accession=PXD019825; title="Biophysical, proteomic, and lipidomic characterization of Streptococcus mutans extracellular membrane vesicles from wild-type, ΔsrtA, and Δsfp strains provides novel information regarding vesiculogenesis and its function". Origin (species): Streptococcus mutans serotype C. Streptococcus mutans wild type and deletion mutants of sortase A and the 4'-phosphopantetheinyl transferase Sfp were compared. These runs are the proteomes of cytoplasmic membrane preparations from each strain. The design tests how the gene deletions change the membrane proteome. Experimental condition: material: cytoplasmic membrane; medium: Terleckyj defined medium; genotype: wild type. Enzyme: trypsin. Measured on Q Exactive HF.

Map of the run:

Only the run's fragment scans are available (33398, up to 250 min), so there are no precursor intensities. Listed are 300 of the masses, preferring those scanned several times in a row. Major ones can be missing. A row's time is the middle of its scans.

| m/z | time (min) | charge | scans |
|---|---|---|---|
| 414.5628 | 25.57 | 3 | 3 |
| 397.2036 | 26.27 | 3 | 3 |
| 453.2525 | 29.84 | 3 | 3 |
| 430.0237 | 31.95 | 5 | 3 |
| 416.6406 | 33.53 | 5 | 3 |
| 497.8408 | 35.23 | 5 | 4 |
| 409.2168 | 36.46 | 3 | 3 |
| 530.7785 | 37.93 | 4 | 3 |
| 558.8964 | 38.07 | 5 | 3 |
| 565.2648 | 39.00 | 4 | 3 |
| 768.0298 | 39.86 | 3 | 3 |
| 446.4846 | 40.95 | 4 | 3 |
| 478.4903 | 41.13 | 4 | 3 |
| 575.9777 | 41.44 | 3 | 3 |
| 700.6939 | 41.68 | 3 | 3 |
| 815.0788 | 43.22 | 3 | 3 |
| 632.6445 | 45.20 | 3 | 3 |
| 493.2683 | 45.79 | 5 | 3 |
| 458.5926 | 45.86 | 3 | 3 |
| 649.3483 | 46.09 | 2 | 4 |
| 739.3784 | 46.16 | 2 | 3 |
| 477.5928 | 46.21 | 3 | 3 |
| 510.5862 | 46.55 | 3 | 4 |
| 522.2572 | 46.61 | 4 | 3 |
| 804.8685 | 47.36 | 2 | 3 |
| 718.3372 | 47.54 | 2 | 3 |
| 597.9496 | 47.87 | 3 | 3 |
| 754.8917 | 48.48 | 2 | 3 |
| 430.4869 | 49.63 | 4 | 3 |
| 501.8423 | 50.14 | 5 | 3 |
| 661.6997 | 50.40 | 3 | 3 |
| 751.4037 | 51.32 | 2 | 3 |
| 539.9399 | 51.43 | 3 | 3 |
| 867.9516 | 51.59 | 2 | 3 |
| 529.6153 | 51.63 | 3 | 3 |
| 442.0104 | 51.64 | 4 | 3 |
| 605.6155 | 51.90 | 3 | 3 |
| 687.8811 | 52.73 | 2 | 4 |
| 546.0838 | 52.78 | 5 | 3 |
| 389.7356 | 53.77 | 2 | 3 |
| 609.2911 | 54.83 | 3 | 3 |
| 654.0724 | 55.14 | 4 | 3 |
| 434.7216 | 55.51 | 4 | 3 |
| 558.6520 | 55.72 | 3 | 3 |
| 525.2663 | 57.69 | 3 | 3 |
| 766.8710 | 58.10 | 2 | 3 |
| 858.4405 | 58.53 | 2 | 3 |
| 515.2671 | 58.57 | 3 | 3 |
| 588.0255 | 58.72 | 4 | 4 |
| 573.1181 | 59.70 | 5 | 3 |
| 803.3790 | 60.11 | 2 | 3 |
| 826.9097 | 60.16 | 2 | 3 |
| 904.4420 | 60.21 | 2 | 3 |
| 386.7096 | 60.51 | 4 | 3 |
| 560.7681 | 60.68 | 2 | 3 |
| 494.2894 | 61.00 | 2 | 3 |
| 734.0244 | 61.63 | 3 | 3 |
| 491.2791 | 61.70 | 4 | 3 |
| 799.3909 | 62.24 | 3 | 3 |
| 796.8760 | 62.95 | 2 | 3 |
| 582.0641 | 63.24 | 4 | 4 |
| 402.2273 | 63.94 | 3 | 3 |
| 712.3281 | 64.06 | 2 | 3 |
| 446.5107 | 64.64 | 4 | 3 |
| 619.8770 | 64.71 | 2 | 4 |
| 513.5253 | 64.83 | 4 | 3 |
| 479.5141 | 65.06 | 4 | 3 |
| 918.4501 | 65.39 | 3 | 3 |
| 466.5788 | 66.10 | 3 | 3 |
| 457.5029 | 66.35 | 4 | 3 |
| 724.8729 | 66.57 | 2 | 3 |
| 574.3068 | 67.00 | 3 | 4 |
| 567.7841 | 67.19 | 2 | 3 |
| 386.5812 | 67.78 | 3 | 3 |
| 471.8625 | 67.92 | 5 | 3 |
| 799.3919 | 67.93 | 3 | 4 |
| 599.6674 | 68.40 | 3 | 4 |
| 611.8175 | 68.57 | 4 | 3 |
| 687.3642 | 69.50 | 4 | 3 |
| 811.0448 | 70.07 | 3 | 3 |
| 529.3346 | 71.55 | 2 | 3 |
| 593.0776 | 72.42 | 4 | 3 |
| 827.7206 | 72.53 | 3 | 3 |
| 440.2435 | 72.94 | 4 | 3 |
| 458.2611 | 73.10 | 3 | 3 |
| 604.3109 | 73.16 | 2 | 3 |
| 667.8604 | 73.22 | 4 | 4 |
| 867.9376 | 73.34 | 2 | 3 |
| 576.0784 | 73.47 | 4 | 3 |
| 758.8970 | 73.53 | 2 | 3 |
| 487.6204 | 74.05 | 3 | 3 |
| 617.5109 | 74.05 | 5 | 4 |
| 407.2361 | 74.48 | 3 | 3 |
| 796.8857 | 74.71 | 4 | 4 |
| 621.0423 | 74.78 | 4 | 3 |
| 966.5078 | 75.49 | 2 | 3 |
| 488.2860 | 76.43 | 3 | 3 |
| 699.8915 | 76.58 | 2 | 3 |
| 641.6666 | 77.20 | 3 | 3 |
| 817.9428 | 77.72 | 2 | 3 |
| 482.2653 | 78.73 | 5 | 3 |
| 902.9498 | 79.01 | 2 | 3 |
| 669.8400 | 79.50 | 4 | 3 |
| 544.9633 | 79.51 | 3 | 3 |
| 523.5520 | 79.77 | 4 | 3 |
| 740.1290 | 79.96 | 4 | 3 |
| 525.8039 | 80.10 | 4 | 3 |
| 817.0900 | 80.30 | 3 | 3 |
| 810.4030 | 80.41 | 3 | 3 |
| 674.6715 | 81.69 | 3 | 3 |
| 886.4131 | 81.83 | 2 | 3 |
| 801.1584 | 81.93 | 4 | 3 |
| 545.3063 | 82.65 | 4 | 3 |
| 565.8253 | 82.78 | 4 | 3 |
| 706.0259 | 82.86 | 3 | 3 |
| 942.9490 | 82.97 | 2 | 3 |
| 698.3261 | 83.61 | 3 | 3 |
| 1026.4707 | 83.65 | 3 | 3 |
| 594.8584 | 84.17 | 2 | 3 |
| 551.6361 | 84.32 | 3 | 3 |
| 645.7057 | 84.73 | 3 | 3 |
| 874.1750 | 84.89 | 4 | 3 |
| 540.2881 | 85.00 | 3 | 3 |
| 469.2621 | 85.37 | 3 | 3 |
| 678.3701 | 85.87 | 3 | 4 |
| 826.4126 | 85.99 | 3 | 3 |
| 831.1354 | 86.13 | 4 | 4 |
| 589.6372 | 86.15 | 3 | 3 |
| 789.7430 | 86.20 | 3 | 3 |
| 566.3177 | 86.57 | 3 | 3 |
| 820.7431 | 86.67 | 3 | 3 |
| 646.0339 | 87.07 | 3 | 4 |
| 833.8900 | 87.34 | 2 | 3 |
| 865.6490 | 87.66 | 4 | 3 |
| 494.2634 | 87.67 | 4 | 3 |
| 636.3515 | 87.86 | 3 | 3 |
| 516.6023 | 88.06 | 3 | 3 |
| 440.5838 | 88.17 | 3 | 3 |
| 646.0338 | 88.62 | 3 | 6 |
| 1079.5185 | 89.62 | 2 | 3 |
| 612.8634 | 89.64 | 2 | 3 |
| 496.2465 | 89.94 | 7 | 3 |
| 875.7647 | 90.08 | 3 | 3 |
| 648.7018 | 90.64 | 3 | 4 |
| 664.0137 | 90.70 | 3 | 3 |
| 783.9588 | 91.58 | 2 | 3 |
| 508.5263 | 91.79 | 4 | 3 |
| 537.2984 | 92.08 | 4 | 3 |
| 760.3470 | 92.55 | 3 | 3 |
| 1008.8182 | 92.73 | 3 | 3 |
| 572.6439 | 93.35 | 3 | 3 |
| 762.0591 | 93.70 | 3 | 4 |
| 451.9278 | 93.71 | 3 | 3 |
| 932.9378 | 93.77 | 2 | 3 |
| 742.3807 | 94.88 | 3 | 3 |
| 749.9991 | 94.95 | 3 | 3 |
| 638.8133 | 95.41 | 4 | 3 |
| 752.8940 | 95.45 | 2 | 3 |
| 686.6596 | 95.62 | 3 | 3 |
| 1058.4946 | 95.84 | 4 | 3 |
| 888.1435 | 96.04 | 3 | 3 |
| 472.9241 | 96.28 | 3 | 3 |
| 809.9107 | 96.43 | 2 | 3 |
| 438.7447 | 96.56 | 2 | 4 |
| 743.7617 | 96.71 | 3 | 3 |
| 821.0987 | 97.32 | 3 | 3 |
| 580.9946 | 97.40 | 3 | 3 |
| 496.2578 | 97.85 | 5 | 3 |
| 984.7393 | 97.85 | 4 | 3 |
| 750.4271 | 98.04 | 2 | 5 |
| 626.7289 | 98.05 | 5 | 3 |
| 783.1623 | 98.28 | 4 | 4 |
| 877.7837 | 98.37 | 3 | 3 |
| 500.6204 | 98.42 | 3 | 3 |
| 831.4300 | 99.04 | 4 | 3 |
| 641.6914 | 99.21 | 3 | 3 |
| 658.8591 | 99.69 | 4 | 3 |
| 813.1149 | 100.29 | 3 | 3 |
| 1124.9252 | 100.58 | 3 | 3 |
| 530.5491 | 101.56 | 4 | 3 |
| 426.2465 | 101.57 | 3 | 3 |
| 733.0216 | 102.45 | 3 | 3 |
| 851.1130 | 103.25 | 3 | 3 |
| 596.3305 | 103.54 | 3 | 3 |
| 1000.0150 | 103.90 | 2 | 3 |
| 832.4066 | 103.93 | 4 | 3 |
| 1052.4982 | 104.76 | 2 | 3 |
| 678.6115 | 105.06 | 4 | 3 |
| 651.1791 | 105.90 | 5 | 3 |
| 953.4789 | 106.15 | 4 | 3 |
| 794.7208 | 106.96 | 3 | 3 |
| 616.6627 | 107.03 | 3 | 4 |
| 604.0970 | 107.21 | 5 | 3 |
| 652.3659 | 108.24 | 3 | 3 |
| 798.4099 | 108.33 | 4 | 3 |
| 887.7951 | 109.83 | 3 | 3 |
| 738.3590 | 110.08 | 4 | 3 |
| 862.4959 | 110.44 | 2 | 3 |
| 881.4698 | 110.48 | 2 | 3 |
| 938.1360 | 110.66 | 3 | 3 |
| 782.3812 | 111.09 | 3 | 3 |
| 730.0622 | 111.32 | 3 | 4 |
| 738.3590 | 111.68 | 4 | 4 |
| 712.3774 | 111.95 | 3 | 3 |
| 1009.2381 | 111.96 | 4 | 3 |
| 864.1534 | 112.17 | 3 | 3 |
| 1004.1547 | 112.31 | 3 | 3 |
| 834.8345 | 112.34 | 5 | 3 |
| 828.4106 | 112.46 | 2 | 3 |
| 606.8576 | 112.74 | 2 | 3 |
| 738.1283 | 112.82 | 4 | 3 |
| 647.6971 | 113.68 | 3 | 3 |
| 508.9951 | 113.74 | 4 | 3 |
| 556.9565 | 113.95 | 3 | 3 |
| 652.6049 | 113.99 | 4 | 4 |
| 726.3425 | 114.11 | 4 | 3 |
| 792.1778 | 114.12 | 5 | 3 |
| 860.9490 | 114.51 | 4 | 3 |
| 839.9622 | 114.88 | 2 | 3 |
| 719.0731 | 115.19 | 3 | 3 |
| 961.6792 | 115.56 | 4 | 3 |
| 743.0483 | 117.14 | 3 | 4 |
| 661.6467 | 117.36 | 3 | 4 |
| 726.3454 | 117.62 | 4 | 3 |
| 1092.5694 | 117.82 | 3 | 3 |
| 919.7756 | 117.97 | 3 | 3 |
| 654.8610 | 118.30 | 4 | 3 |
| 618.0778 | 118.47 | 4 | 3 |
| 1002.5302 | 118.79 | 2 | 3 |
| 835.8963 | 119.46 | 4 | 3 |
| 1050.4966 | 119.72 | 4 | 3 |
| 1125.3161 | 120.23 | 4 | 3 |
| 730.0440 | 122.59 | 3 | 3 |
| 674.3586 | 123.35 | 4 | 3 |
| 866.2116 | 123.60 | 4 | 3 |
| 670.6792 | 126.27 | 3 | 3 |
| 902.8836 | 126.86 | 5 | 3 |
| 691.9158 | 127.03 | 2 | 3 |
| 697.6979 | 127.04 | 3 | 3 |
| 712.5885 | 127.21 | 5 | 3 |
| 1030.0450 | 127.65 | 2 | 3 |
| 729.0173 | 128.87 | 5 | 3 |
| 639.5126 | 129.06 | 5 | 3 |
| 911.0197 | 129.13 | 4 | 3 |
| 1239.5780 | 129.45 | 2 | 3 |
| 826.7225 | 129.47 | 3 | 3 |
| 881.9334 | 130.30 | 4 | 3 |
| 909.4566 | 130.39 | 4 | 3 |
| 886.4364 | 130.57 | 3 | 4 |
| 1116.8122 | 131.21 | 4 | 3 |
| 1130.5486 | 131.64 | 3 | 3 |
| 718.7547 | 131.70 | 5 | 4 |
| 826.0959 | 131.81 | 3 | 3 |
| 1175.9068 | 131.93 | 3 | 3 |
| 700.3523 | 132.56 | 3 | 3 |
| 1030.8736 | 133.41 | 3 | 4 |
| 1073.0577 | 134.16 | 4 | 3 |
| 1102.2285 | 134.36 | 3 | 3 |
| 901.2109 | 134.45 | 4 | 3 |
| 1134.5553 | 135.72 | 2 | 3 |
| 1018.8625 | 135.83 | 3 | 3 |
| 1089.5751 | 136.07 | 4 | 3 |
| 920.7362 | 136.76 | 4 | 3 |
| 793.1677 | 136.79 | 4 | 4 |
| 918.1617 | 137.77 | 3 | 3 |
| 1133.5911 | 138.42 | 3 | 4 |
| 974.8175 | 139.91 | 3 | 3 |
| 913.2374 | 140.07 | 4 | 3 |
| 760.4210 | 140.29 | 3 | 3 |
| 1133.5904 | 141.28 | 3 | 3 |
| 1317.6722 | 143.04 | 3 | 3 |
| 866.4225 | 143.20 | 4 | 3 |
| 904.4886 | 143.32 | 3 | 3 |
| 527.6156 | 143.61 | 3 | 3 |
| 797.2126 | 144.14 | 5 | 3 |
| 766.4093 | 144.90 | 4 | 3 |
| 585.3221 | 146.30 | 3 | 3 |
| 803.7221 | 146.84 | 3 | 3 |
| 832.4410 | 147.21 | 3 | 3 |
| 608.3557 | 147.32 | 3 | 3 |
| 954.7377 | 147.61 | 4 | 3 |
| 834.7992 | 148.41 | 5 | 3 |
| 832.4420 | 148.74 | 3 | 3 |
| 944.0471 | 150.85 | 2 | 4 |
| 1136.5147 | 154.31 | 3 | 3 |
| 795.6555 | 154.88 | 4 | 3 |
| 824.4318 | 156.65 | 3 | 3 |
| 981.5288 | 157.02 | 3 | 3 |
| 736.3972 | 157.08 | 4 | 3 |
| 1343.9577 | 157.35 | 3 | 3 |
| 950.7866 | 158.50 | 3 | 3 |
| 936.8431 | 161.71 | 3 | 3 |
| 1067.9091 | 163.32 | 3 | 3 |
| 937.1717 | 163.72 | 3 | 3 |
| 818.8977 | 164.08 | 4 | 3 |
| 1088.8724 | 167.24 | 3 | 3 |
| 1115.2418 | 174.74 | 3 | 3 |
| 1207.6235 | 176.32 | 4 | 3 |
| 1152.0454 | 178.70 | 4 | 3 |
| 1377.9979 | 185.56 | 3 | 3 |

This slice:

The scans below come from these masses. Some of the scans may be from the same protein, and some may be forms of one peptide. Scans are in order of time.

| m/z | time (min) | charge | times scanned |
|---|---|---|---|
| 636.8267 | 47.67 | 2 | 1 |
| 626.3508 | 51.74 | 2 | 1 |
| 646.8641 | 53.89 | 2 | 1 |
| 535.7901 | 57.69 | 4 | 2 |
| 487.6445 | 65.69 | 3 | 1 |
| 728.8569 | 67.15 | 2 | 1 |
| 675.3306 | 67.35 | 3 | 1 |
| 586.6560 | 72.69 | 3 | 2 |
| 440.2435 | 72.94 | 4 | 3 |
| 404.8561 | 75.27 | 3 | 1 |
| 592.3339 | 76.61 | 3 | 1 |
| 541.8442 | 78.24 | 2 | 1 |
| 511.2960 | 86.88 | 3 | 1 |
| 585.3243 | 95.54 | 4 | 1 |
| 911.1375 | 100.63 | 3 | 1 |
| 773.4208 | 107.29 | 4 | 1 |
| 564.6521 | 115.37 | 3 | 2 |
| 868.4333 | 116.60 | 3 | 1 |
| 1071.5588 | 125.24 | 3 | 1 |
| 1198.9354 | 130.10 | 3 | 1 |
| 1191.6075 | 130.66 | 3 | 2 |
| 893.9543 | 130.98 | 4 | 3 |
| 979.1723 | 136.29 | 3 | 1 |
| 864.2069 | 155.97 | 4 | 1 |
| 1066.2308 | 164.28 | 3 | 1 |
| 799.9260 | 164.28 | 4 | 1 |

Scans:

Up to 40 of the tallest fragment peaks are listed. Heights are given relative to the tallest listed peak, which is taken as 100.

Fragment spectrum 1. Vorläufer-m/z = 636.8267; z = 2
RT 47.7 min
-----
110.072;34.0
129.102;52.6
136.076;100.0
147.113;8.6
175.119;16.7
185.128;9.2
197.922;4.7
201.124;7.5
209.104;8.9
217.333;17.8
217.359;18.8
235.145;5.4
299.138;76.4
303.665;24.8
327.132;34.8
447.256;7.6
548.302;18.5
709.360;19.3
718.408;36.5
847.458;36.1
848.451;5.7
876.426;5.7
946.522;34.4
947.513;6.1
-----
Peak identities:
- y1, 147.113
- y5, 447.256
- y6, 548.302
- y8, 718.408
- y9, 847.458
- y10, 946.522
- b2, 327.132
- y1-H2O, 129.102
- a2, 299.138
- Y immonium, 136.076
Candidates, best first:
1) YYVEGITGGSVK, confident, 99%

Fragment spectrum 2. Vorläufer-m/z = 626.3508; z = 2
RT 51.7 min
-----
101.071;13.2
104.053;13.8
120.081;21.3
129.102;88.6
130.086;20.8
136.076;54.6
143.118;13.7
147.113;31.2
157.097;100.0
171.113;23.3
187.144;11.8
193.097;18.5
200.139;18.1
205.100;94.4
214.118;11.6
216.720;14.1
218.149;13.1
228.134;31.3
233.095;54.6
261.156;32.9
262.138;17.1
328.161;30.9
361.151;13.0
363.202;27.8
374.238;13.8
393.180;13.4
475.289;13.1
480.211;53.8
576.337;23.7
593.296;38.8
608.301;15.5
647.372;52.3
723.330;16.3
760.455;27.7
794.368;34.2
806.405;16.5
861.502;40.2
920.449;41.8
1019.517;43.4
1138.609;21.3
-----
Peak identities:
- y1, 147.113
- y2, 261.156
- y3, 374.238
- y4, 475.289
- y5, 576.337
- y6, 647.372
- y7, 760.455
- y8, 861.502
- y11, 1138.609
- b2, 171.113
- b3, 228.134
- y1-H2O, 129.102
- y1-NH3, 130.086
- a2, 143.118
- a3, 200.139
- Y immonium, 136.076
Candidates, best first:
1) LGGYTIATTINK, confident, 99%
Probably mixed in: TMVNNVISMDK, 2+, precursor 626.31. Ions: b2 233.095, y2 262.138, y3 393.180, y4 480.211, y5 593.296, y7 806.405, y8 920.449, y9 1019.517

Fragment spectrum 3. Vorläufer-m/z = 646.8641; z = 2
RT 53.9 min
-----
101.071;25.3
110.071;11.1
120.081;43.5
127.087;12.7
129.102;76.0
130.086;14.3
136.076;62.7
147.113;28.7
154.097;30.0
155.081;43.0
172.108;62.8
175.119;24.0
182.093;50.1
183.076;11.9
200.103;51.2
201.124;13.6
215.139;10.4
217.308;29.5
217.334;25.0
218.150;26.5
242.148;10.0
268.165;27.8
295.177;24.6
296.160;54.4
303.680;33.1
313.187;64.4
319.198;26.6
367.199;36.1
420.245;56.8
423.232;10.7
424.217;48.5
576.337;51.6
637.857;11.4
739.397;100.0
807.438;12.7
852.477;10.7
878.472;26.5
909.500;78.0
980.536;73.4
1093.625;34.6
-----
Peak identities:
- y1, 147.113
- y2, 218.150
- y3, 319.198
- y4, 420.245
- y6, 576.337
- y7, 739.397
- y8, 852.477
- y9, 909.500
- y10, 980.536
- y11, 1093.625
- b2, 200.103
- b3, 313.187
- y1-H2O, 129.102
- y1-NH3, 130.086
- y2-NH3, 201.124
- b2-H2O, 182.093
- b2-NH3, 183.076
- b3-H2O, 295.177
- b3-NH3, 296.160
- b4-NH3, 367.199
- b5-H2O, 423.232
- b5-NH3, 424.217
- a1, 101.071
- a2, 172.108
- parent-H2O^2, 637.857
- int(LAG), 242.148
- Y immonium, 136.076
Candidates, best first:
1) QALAGIYGVTTAK, confident, 99%

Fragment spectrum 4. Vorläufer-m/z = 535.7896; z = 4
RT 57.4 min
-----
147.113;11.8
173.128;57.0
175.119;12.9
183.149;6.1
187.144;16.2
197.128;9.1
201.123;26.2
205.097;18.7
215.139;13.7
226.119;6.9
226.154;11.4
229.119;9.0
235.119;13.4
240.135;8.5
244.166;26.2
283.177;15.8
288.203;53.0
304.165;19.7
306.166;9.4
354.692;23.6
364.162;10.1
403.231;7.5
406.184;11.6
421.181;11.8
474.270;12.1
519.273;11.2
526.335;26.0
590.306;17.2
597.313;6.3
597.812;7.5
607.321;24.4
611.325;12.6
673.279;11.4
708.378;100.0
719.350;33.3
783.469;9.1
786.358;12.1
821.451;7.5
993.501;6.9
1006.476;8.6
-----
Peak identities:
- y1, 175.119
- y2, 288.203
- y3, 403.231
- y4, 474.270
- y5, 611.325
- y5^2, 306.166
- y6, 708.378
- y6^2, 354.692
- b2, 215.139
- b2-H2O, 197.128
- a2, 187.144
- int(PHAD), 421.181
Candidates, best first:
1) ITVNKKDVEEYIPHADLR, fairly confident, 90%

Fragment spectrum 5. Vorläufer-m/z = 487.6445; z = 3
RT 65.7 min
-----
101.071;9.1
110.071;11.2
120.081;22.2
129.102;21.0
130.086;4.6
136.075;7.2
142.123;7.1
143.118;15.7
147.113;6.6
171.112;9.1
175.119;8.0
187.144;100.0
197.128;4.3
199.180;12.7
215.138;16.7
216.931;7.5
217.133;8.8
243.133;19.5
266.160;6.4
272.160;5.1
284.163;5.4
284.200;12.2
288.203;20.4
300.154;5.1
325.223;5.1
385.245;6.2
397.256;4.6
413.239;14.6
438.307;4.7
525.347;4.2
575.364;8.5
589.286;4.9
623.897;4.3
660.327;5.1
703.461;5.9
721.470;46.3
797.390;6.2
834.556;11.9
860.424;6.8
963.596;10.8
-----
Peak identities:
- y1, 147.113
- y3, 397.256
- y4, 525.347
- y6, 721.470
- y7, 834.556
- y8, 963.596
- y11^2, 623.897
- b2, 215.138
- b3, 272.160
- b4, 385.245
- y1-H2O, 129.102
- y1-NH3, 130.086
- y2-H2O, 266.160
- b2-H2O, 197.128
- a2, 187.144
- int(IG-CO), 143.118
- int(IG), 171.112
- int(IE), 243.133
- int(PVK), 325.223
- int(GLIE), 413.239
- int(IPVK), 438.307
- int(PVKLH), 575.364
- H immonium, 110.071
Candidates, best first:
1) TIGLIEIPVKLHK, confident, 99%

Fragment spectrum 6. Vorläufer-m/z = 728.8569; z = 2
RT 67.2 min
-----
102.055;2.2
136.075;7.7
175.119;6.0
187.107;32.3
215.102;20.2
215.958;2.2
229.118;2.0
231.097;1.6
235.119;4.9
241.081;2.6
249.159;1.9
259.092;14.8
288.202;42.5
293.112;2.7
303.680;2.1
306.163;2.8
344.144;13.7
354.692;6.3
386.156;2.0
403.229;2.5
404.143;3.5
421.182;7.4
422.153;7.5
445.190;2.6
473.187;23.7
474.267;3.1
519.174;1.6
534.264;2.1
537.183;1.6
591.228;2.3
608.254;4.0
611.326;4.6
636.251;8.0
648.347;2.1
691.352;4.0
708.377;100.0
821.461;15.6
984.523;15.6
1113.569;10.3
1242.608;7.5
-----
Compared with scan 4, the neutral mass is about 683.43 Da lighter. Shared peaks include scan 4's y1, y2, y3, y4, y5, y6 and y6^2.
Peak identities:
- y1, 175.119
- y2, 288.202
- y3, 403.229
- y4, 474.267
- y5, 611.326
- y6, 708.377
- y6^2, 354.692
- y7, 821.461
- y8, 984.523
- y9, 1113.569
- y10, 1242.608
- b2, 215.102
- b3, 344.144
- b4, 473.187
- b5, 636.251
- y6-NH3, 691.352
- a2, 187.107
- a4, 445.190
- a5, 608.254
- int(VE), 229.118
- int(EE-CO), 231.097
- int(PH), 235.119
- int(EE-H2O), 241.081
- int(EE), 259.092
- int(EY), 293.112
- int(EEY-H2O), 404.143
- int(PHAD), 421.182
- int(EEY), 422.153
- int(PHADL), 534.264
- E immonium, 102.055
- Y immonium, 136.075
Candidates, best first:
1) DVEEYIPHADLR, confident, 99%

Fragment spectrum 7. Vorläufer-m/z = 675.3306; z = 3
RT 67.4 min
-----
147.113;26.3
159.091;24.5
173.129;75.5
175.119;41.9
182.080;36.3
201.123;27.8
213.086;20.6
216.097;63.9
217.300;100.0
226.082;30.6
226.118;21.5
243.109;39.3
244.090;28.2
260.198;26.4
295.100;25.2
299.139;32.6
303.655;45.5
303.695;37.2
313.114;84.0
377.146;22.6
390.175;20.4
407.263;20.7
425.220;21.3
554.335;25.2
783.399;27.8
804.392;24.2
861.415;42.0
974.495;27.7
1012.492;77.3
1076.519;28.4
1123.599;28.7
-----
Peak identities:
- y1, 147.113
- y2, 260.198
- y3, 407.263
- y4, 554.335
- y6, 783.399
- b2, 216.097
- b8, 1012.492
- y9-NH3, 1123.599
- b3-NH3, 313.114
- b4-H2O, 425.220
- int(NDF), 377.146
Candidates, best first:
1) QSNLYYDKTQNDFFLK, fairly confident, 90%

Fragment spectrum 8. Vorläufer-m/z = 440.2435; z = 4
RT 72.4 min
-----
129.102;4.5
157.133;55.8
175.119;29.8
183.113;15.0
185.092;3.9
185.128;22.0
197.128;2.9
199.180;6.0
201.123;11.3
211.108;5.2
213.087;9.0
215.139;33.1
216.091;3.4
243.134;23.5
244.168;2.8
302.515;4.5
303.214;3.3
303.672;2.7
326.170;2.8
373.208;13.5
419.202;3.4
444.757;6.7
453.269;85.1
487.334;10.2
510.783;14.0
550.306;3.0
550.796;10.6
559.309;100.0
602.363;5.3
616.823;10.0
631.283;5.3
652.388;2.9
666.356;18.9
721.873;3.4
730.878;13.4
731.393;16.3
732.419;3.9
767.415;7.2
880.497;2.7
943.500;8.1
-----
Peak identities:
- y1, 175.119
- y2, 303.214
- y4, 487.334
- y4^2, 244.168
- y5, 602.363
- y7^2, 453.269
- y7^3, 302.515
- y8^2, 510.783
- y9^2, 559.309
- y9^3, 373.208
- y10^2, 616.823
- y11^2, 666.356
- y12^2, 730.878
- b2, 185.128
- y7-NH3^2, 444.757
- y9-H2O^2, 550.306
- y9-NH3^2, 550.796
- y12-H2O^2, 721.873
- a2, 157.133
- int(DP-CO), 185.092
- int(DP), 213.087
- int(LE-CO), 215.139
- int(LE), 243.134
- int(DFR), 419.202
- int(PDFRD), 631.283
Candidates, best first:
1) ALLEVDPDFRDALKR, confident, 99%

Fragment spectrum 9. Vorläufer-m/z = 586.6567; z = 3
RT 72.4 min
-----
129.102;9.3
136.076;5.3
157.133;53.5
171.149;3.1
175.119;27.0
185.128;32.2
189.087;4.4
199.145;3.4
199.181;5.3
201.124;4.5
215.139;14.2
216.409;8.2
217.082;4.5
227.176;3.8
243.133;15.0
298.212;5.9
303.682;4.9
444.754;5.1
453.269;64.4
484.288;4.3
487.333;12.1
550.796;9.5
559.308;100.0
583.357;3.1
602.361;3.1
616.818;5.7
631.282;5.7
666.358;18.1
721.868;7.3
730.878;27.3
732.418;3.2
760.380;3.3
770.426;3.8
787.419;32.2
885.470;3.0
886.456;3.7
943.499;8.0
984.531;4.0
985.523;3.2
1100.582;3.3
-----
Same neutral mass as scan 8, at another charge and at about the same time. Recurring here: that scan's y1, y4, y5, y7^2, y9^2, y10^2, y11^2 and y12^2.
Peak identities:
- y1, 175.119
- y4, 487.333
- y5, 602.361
- y7^2, 453.269
- y9^2, 559.308
- y10^2, 616.818
- y11^2, 666.358
- y12^2, 730.878
- y13^2, 787.419
- b2, 185.128
- b3, 298.212
- y7-NH3^2, 444.754
- y9-NH3, 1100.582
- y9-NH3^2, 550.796
- y12-H2O^2, 721.868
- a2, 157.133
- int(LL-CO), 199.181
- int(LE-CO), 215.139
- int(LL), 227.176
- int(LE), 243.133
- int(PDFRD), 631.282
Candidates, best first:
1) ALLEVDPDFRDALKR, confident, 99%

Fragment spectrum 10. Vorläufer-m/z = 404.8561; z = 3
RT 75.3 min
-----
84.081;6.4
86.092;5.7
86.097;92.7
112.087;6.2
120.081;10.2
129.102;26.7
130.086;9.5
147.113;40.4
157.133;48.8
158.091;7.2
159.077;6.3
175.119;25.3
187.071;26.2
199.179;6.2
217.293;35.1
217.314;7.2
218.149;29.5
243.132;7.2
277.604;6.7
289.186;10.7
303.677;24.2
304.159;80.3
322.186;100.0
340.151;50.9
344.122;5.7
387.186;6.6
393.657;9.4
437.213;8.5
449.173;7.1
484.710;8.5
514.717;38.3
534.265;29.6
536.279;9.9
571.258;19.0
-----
Compared with scan 8, this peptide measures about 545.40 Da lighter. The peaks in common include that scan's y1. Moved by the same mass, divided by the ion's charge: that scan's y10^2 to 344.122 (y5^2 here), y11^2 to 393.657 (y6^2 here).
Peak identities:
- y1, 175.119
- y2, 322.186
- y3, 437.213
- y4, 534.265
- y5^2, 344.122
- y6^2, 393.657
- y8^2, 514.717
- y9^2, 571.258
- y1-NH3, 158.091
- y7-H2O^2, 449.173
- a2, 157.133
- int(LE), 243.132
- L/I immonium, 86.097
- R-NH3 immonium, 112.087
- F immonium, 120.081
Candidates, best first:
1) ALLEVDPDFR, carrying a calcium ion in place of two protons (+37.947 Da) at an undetermined site, fairly confident, 90%

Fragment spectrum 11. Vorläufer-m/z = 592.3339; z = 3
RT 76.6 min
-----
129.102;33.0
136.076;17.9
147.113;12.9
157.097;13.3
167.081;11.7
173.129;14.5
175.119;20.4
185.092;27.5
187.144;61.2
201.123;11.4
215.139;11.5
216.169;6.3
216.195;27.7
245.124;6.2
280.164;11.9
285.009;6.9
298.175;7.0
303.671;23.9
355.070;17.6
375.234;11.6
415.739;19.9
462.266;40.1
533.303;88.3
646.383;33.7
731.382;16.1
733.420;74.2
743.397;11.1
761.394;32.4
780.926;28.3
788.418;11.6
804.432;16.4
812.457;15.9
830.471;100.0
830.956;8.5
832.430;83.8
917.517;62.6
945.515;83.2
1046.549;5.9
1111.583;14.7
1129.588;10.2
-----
Peak identities:
- y1, 175.119
- y3, 375.234
- y4, 462.266
- y5, 533.303
- y6, 646.383
- y7, 733.420
- y8, 830.471
- y8^2, 415.739
- y15^2, 780.926
- b2, 215.139
- b7, 761.394
- b8, 832.430
- b9, 945.515
- b11, 1129.588
- y2-NH3, 245.124
- y8-H2O, 812.457
- b11-H2O, 1111.583
- a2, 187.144
- a8, 804.432
- a9, 917.517
- int(PS-CO), 157.097
- int(PS-H2O), 167.081
- int(SI-CO), 173.129
- int(PS), 185.092
- int(SI), 201.123
- int(LPS-H2O), 280.164
- int(LPS), 298.175
Candidates, best first:
1) TLGFRGEALPSIASISR, confident, 99%

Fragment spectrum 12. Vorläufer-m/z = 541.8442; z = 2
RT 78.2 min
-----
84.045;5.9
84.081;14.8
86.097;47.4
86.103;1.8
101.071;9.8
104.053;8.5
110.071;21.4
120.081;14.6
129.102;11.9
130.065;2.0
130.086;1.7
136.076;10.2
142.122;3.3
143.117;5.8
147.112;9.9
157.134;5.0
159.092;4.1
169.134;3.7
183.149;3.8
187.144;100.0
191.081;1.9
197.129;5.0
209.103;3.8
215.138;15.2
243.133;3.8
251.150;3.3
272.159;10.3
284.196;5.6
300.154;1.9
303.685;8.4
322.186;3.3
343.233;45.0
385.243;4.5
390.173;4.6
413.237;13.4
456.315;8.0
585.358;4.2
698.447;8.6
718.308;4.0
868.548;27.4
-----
Compared with scan 5, this peptide measures about 378.24 Da lighter. Shared peaks include that scan's b2, b3, b4 and y1. Shifted by that mass: scan 5's y6 to 343.233 (y3 here), y7 to 456.315 (y4 here), y8 to 585.358 (y5 here).
Peak identities:
- y1, 147.112
- y3, 343.233
- y4, 456.315
- y5, 585.358
- y6, 698.447
- y8, 868.548
- b2, 215.138
- b3, 272.159
- b4, 385.243
- y1-H2O, 129.102
- y1-NH3, 130.086
- b2-H2O, 197.129
- a2, 187.144
- int(IE), 243.133
- int(IGL), 284.196
- int(GLIE), 413.237
- E-H2O immonium, 84.045
- K-NH3 immonium, 84.081
- L/I immonium, 86.097
Candidates, best first:
1) TIGLIEIPVK, confident, 99%

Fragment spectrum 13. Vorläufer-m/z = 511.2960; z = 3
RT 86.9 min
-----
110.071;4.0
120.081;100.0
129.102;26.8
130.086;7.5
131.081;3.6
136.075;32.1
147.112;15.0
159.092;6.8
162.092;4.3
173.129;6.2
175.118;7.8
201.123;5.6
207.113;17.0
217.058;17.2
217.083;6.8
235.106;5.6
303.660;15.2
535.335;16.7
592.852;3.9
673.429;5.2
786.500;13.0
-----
Peak identities:
- y1, 147.112
- y6, 673.429
- y7, 786.500
- y10^2, 535.335
- y11^2, 592.852
- b2, 235.106
- y1-H2O, 129.102
- y1-NH3, 130.086
- a2, 207.113
- int(SL-CO), 173.129
- int(SL), 201.123
- F immonium, 120.081
Candidates, best first:
1) FSLDPSVIKADVLK, fairly confident, 90%

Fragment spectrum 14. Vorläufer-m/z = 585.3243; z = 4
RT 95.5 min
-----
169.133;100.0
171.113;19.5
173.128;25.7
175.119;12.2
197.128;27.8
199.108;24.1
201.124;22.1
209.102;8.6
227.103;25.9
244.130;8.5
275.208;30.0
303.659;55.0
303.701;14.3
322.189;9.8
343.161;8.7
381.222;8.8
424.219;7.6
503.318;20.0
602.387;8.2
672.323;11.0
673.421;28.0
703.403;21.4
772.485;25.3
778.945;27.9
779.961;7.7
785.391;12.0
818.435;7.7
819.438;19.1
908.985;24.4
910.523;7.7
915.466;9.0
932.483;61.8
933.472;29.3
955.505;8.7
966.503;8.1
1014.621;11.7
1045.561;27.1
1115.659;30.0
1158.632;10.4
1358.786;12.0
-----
Peak identities:
- y6, 703.403
- y7, 818.435
- y8, 932.483
- y9, 1045.561
- y10, 1158.632
- y16^2, 908.985
- b2, 201.124
- y8-NH3, 915.466
- a2, 173.128
- int(LAH), 322.189
- int(IND), 343.161
Candidates, best first:
1) LSLAHPEIAFTLINDGRELTK, fairly confident, 90%

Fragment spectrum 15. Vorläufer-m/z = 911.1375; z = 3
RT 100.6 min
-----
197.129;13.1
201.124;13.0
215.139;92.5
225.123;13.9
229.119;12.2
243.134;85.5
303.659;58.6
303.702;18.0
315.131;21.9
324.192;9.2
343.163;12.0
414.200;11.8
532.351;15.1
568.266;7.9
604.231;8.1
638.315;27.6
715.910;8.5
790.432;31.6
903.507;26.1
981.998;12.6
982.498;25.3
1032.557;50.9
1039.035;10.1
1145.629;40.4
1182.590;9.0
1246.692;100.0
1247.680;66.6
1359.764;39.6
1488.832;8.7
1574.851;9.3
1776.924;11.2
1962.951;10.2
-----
Peak identities:
- y5, 532.351
- y7, 790.432
- y8, 903.507
- y9, 1032.557
- y10, 1145.629
- y11, 1246.692
- y12, 1359.764
- y14, 1574.851
- y16, 1776.924
- y18, 1962.951
- y18^2, 981.998
- b2, 243.134
- b2-H2O, 225.123
- b3-H2O, 324.192
- b5-NH3, 568.266
- b6-H2O, 638.315
- a2, 215.139
- int(VE-CO), 201.124
- int(VE), 229.119
- int(ENA), 315.131
- int(VEN), 343.163
- int(VENA), 414.200
- y18^2 13C, 982.498
Candidates, best first:
1) ELVENAIDADSSQITIEIEESGLKK, fairly confident, 90%

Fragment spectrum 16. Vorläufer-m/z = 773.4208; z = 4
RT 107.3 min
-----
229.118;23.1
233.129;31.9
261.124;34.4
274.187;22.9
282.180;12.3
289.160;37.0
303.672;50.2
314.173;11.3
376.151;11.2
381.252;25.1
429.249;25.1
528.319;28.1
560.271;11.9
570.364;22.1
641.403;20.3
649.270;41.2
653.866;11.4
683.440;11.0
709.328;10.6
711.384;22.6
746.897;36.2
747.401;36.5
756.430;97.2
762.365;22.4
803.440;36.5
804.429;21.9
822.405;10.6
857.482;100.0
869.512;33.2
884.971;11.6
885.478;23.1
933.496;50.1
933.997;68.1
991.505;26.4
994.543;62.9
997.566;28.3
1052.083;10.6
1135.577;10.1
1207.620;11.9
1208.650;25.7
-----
Peak identities:
- y2, 274.187
- y7, 857.482
- y8, 994.543
- y11^2, 653.866
- y12^2, 711.384
- y13^2, 746.897
- y14^2, 803.440
- y15^2, 884.971
- y16^2, 933.496
- b4, 429.249
- b5, 528.319
- b6, 641.403
- b7, 756.430
- b8, 869.512
- b9, 997.566
- b11-NH3, 1208.650
- int(ID), 229.118
- int(PY-CO), 233.129
- int(PY), 261.124
- int(PIA), 282.180
- int(DPY), 376.151
- int(PIAV), 381.252
- int(PYLAD), 560.271
- y13^2 13C, 747.401
- y15^2 13C, 885.478
- y16^2 13C, 933.997
Candidates, best first:
1) FPIAVIDIQIDPYLADVNVHPTKQEVR, confident, 99%

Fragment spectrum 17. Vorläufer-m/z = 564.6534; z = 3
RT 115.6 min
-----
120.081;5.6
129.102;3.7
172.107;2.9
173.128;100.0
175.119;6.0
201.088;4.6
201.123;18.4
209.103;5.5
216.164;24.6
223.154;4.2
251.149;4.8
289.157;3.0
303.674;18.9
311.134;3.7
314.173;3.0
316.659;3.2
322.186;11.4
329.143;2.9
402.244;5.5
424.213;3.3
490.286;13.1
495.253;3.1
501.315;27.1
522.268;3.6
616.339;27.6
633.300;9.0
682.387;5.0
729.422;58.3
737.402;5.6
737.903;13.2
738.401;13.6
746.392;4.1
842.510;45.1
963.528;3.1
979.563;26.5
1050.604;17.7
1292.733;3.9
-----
Peak identities:
- y1, 175.119
- y2, 289.157
- y3, 402.244
- y4, 501.315
- y5, 616.339
- y6, 729.422
- y7, 842.510
- y8, 979.563
- y8^2, 490.286
- y9, 1050.604
- y11, 1292.733
- y12^2, 682.387
- b2, 201.123
- b9, 963.528
- y13-H2O^2, 737.402
- y13-NH3^2, 737.903
- a2, 173.128
- int(AE), 201.088
- int(AH), 209.103
- int(HI-CO), 223.154
- int(HI), 251.149
- int(QAE-H2O), 311.134
- int(AEL), 314.173
- int(LAH), 322.186
- int(QAE), 329.143
- y13-NH3^2 13C, 738.401
Candidates, best first:
1) SLQAELAHIIDVINR, confident, 99%

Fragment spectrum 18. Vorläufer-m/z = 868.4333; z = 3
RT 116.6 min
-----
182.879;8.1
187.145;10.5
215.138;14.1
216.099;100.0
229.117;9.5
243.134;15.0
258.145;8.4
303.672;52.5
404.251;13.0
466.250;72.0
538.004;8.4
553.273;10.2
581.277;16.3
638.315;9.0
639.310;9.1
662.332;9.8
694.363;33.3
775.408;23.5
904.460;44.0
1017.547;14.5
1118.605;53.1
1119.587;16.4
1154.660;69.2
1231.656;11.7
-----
Compared with scan 15, this peptide measures about 128.11 Da lighter. Shared peaks include that scan's b2. Shifted by that mass: scan 15's y7 to 662.332 (y6 here), y8 to 775.408 (y7 here), y9 to 904.460 (y8 here), y11 to 1118.605 (y10 here), y12 to 1231.656 (y11 here).
Peak identities:
- y4, 404.251
- y6, 662.332
- y7, 775.408
- y8, 904.460
- y9, 1017.547
- y10, 1118.605
- y11, 1231.656
- b2, 243.134
- y5-H2O^2, 258.145
- b6-H2O, 638.315
- b6-NH3, 639.310
- a2, 215.138
Candidates, best first:
1) ELVENAIDADSSQITIEIEESGLK, fairly confident, 90%

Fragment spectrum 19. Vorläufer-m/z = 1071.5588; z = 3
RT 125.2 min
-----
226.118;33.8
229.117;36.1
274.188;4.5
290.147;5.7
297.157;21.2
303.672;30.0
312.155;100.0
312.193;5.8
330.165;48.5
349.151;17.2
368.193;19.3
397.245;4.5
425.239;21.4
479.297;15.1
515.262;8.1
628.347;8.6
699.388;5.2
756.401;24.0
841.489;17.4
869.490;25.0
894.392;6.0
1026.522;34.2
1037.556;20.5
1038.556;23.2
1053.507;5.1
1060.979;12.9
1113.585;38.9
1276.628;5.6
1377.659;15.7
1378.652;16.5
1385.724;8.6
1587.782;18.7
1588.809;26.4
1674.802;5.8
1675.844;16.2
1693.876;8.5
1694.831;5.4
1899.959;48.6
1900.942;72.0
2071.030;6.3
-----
Peak identities:
- y4, 479.297
- y9, 1026.522
- y11, 1276.628
- y12, 1377.659
- y14, 1587.782
- y17, 1900.942
- y19, 2071.030
- b2, 229.117
- b3, 330.165
- b3-H2O, 312.155
- b4-H2O, 425.239
- int(PQ), 226.118
- int(AAF), 290.147
- int(PQA), 297.157
- int(TIP), 312.193
- int(PQAA), 368.193
- int(PQAAF), 515.262
- int(PQAAFL), 628.347
- y12 13C, 1378.652
Candidates, best first:
1) DLTIPQAAFLAGLPQ[Deamidated]SPITYSPYTADGKFK picked at isotope +1, tentative, 55%
2) DLTIPQAAFLAGLPQSPITYSPYTADGKFK picked at isotope +2, doubtful, 25%
3) DLTIPQ[Deamidated]AAFLAGLPQSPITYSPYTADGKFK picked at isotope +1, doubtful, 10%

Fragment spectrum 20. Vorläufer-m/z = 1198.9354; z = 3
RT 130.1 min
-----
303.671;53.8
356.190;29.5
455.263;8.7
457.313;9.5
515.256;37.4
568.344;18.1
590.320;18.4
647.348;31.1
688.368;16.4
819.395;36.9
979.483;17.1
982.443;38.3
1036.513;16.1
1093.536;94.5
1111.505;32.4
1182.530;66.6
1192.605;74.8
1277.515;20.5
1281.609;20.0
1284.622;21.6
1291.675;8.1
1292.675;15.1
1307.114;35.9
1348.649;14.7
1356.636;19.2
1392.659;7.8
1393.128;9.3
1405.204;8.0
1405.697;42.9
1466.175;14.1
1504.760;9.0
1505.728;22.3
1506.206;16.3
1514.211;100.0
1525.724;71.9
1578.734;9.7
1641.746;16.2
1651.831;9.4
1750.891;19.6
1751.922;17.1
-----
Peak identities:
- y7, 688.368
- y10, 979.483
- y11, 1036.513
- y12, 1093.536
- y13, 1192.605
- y14, 1291.675
- y15, 1405.697
- y16, 1504.760
- y17, 1651.831
- y18, 1750.891
- y26^2, 1307.114
- y27^2, 1356.636
- y30^2, 1514.211
- b5, 568.344
- y30-NH3^2, 1505.728
- int(INQ), 356.190
Candidates, best first:
1) LVINQPFAVTSTEGSYDVFVNVVGGGYAGQSGAIR plus a sodium ion in place of a proton (+21.982 Da), site not determined, tentative, 40%

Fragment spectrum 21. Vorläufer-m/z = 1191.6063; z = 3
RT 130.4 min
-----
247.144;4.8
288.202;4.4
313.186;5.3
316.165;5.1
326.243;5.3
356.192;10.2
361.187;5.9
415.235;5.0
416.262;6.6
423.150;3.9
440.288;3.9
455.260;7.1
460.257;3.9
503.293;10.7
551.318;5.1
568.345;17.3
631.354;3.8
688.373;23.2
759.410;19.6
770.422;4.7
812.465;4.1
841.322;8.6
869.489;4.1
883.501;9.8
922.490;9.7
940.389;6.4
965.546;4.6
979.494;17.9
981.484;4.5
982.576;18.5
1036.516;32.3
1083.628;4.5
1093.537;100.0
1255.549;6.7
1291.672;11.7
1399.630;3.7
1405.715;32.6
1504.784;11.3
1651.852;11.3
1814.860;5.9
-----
Peak identities:
- y2, 288.202
- y4, 416.262
- y5, 503.293
- y6, 631.354
- y7, 688.373
- y8, 759.410
- y10, 979.494
- y11, 1036.516
- y12, 1093.537
- y14, 1291.672
- y15, 1405.715
- y16, 1504.784
- y17, 1651.852
- b3, 326.243
- b4, 440.288
- b5, 568.345
- b7, 812.465
- b8, 883.501
- b9, 982.576
- b10, 1083.628
- b5-NH3, 551.318
- b9-NH3, 965.546
- int(VF), 247.144
- int(VNV), 313.186
- int(PFA), 316.165
- int(INQ), 356.192
- int(FVN), 361.187
- int(PFAV), 415.235
- int(GSYD), 423.150
- int(VINQ), 455.260
- int(VFVN), 460.257
Candidates, best first:
1) LVINQPFAVTSTEGSYDVFVNVVGGGYAGQSGAIR, confident, 99%

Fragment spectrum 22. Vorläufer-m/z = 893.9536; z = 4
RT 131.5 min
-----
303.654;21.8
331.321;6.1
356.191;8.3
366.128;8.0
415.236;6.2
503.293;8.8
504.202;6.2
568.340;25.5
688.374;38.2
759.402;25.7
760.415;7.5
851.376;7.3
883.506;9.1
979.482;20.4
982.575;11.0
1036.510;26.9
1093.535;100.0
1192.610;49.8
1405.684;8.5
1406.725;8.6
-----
The same neutral mass as scan 21, in a different charge state. Shared peaks include that scan's b8, b9, y5, y7, y8, y10, y11 and y12.
Peak identities:
- y5, 503.293
- y7, 688.374
- y8, 759.402
- y10, 979.482
- y11, 1036.510
- y12, 1093.535
- y13, 1192.610
- b5, 568.340
- b8, 883.506
- b9, 982.575
- int(INQ), 356.191
- int(SYD), 366.128
- int(PFAV), 415.236
Candidates, best first:
1) LVINQPFAVTSTEGSYDVFVNVVGGGYAGQSGAIR, fairly confident, 90%

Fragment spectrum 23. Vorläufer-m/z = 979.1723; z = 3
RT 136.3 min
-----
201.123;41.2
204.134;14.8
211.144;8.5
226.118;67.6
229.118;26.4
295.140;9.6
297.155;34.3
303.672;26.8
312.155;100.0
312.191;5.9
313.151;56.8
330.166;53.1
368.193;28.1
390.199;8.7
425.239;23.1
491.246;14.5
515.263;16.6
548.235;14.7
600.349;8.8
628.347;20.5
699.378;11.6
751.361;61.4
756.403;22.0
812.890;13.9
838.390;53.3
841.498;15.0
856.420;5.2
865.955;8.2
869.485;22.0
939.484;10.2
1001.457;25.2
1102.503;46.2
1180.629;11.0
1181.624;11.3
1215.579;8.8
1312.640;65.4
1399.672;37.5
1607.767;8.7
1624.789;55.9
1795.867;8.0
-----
Peak identities:
- y2, 204.134
- y4, 390.199
- y5, 491.246
- y7, 751.361
- y8, 838.390
- y9, 1001.457
- y10, 1102.503
- y11, 1215.579
- y12, 1312.640
- y13, 1399.672
- y15, 1624.789
- y15^2, 812.890
- b2, 229.118
- b3, 330.166
- y15-NH3, 1607.767
- b3-H2O, 312.155
- b4-H2O, 425.239
- b9-H2O, 939.484
- b12-H2O, 1180.629
- b12-NH3, 1181.624
- a2, 201.123
- int(IP), 211.144
- int(PQ), 226.118
- int(PQS-H2O), 295.140
- int(PQA), 297.155
- int(TIP), 312.191
- int(PQS), 313.151
- int(PQAA), 368.193
- int(PQAAF), 515.263
- int(PYTAD), 548.235
- int(PQAAFL), 628.347
Candidates, best first:
1) DLTIPQAAFLAGLPQSPITYSPYTADGK, fairly confident, 90%

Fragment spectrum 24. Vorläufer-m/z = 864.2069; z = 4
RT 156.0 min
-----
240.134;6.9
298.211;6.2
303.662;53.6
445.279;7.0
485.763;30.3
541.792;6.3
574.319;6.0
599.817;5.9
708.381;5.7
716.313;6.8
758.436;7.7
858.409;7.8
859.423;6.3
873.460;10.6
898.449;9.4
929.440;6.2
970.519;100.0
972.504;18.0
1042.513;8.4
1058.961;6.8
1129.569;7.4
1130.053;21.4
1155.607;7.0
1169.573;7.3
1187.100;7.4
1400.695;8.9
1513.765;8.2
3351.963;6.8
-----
Peak identities:
- y4, 445.279
- y5, 574.319
- y7, 758.436
- y8, 873.460
- y9, 970.519
- y9^2, 485.763
- b20^2, 1129.569
- b2-H2O, 240.134
Candidates, best first:
1) EKELMNLISSAIADSLREQELIPDALENLAK, tentative, 60%

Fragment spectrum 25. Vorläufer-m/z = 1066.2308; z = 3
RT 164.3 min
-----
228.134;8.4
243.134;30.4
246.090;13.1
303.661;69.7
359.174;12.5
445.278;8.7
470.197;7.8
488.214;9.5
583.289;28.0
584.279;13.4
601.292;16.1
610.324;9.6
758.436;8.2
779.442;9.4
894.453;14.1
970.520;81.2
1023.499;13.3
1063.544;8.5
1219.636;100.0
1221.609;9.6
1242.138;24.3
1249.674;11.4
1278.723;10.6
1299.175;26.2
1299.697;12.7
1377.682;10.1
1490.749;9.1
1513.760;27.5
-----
Peak identities:
- y4, 445.278
- y7, 758.436
- y9, 970.520
- y23^2, 1242.138
- b2, 243.134
- b4, 488.214
- b5, 601.292
- b4-H2O, 470.197
- b5-H2O, 583.289
- b5-NH3, 584.279
- int(LMN), 359.174
Candidates, best first:
1) ELMNLISSAIADSLREQELIPDALENLAK, fairly confident, 90%

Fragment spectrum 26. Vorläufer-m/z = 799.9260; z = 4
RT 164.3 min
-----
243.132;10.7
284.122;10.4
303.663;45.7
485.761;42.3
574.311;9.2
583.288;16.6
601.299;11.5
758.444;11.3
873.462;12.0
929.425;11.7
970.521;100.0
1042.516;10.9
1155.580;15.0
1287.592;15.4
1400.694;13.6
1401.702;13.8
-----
Same neutral mass as scan 25, in a different charge state and at about the same time. The peaks in common include scan 25's b2, b5, y7 and y9.
Peak identities:
- y5, 574.311
- y7, 758.444
- y8, 873.462
- y9, 970.521
- y9^2, 485.761
- b2, 243.132
- b5, 601.299
- b5-H2O, 583.288
- int(PDA), 284.122
Candidates, best first:
1) ELMNLISSAIADSLREQELIPDALENLAK, tentative, 60%

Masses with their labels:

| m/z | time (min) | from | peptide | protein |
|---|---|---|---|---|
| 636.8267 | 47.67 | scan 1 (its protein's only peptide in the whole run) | YYVEGITGGSVK | Sugar ABC transporter permease (A0AAX1K3Y6) (rests on one peptide) |
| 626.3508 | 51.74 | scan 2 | LGGYTIATTINK | pbp1b |
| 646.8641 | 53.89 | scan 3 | QALAGIYGVTTAK | mutL |
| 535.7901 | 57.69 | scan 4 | ITVNKKDVEEYIPHADLR | rpsI |
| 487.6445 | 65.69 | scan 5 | TIGLIEIPVKLHK | rplI |
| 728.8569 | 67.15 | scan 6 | DVEEYIPHADLR | rpsI |
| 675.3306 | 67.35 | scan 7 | QSNLYYDKTQNDFFLK | mutL |
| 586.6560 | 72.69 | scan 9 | ALLEVDPDFRDALKR | rpsI |
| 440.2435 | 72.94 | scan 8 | ALLEVDPDFRDALKR | rpsI |
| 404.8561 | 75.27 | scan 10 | ALLEVDPDFR with a calcium ion in place of two protons (+37.947 Da); the site is not settled | rpsI |
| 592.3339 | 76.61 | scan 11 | TLGFRGEALPSIASISR | mutL |
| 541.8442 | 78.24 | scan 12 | TIGLIEIPVK | rplI |
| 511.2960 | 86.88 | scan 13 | FSLDPSVIKADVLK | pbp1b |
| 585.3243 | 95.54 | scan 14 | LSLAHPEIAFTLINDGRELTK | mutL |
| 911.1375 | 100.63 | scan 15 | ELVENAIDADSSQITIEIEESGLKK | mutL |
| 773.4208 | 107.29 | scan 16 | FPIAVIDIQIDPYLADVNVHPTKQEVR | mutL |
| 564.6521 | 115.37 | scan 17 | SLQAELAHIIDVINR | mutL |
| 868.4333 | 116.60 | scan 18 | ELVENAIDADSSQITIEIEESGLK | mutL |
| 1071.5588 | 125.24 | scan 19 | DLTIPQAAFLAGLPQ[Deamidated]SPITYSPYTADGKFK picked at isotope +1 (uncertain) | pbp1b |
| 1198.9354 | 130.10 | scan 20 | LVINQPFAVTSTEGSYDVFVNVVGGGYAGQSGAIR plus a sodium ion in place of a proton (+21.982 Da), site not determined (only a guess) | rpsI, if the peptide is right |
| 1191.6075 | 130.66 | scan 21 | LVINQPFAVTSTEGSYDVFVNVVGGGYAGQSGAIR | rpsI |
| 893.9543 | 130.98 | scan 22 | LVINQPFAVTSTEGSYDVFVNVVGGGYAGQSGAIR | rpsI |
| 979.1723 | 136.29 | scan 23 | DLTIPQAAFLAGLPQSPITYSPYTADGK | pbp1b |
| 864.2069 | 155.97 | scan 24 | EKELMNLISSAIADSLREQELIPDALENLAK (uncertain) | mutL, if the peptide is right |
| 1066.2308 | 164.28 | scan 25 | ELMNLISSAIADSLREQELIPDALENLAK | mutL |
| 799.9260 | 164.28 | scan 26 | ELMNLISSAIADSLREQELIPDALENLAK (uncertain) | mutL, if the peptide is right |

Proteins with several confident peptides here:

- Scans 2, 13, 19 and 23: 4 peptides of Membrane carboxypeptidase, penicillin-binding protein 1b (pbp1b, Q8DS45). These scans cover residues 249-278, 380-391 and 713-726 of its 784 residues.
- Scans 3, 7, 11, 14, 15, 16, 17, 18 and 25: 9 peptides of DNA mismatch repair protein MutL (mutL, A0AAX1K1X2). These scans cover residues 30-54, 92-108, 163-198, 207-219, 281-307, 313-341 and 359-374 of its 651 residues. Scans 24 and 26 may belong here too.
- Scans 4, 6, 8, 9, 10, 21 and 22: 5 peptides of Small ribosomal subunit protein uS9 (rpsI, Q8DW97). These scans cover residues 28-80 and 86-100 of its 130 residues. Scan 20 may belong here too.
- Scans 5 and 12: 2 peptides of Large ribosomal subunit protein bL9 (rplI, A0AAX1K1Y9). These scans cover residues 125-137 of its 150 residues.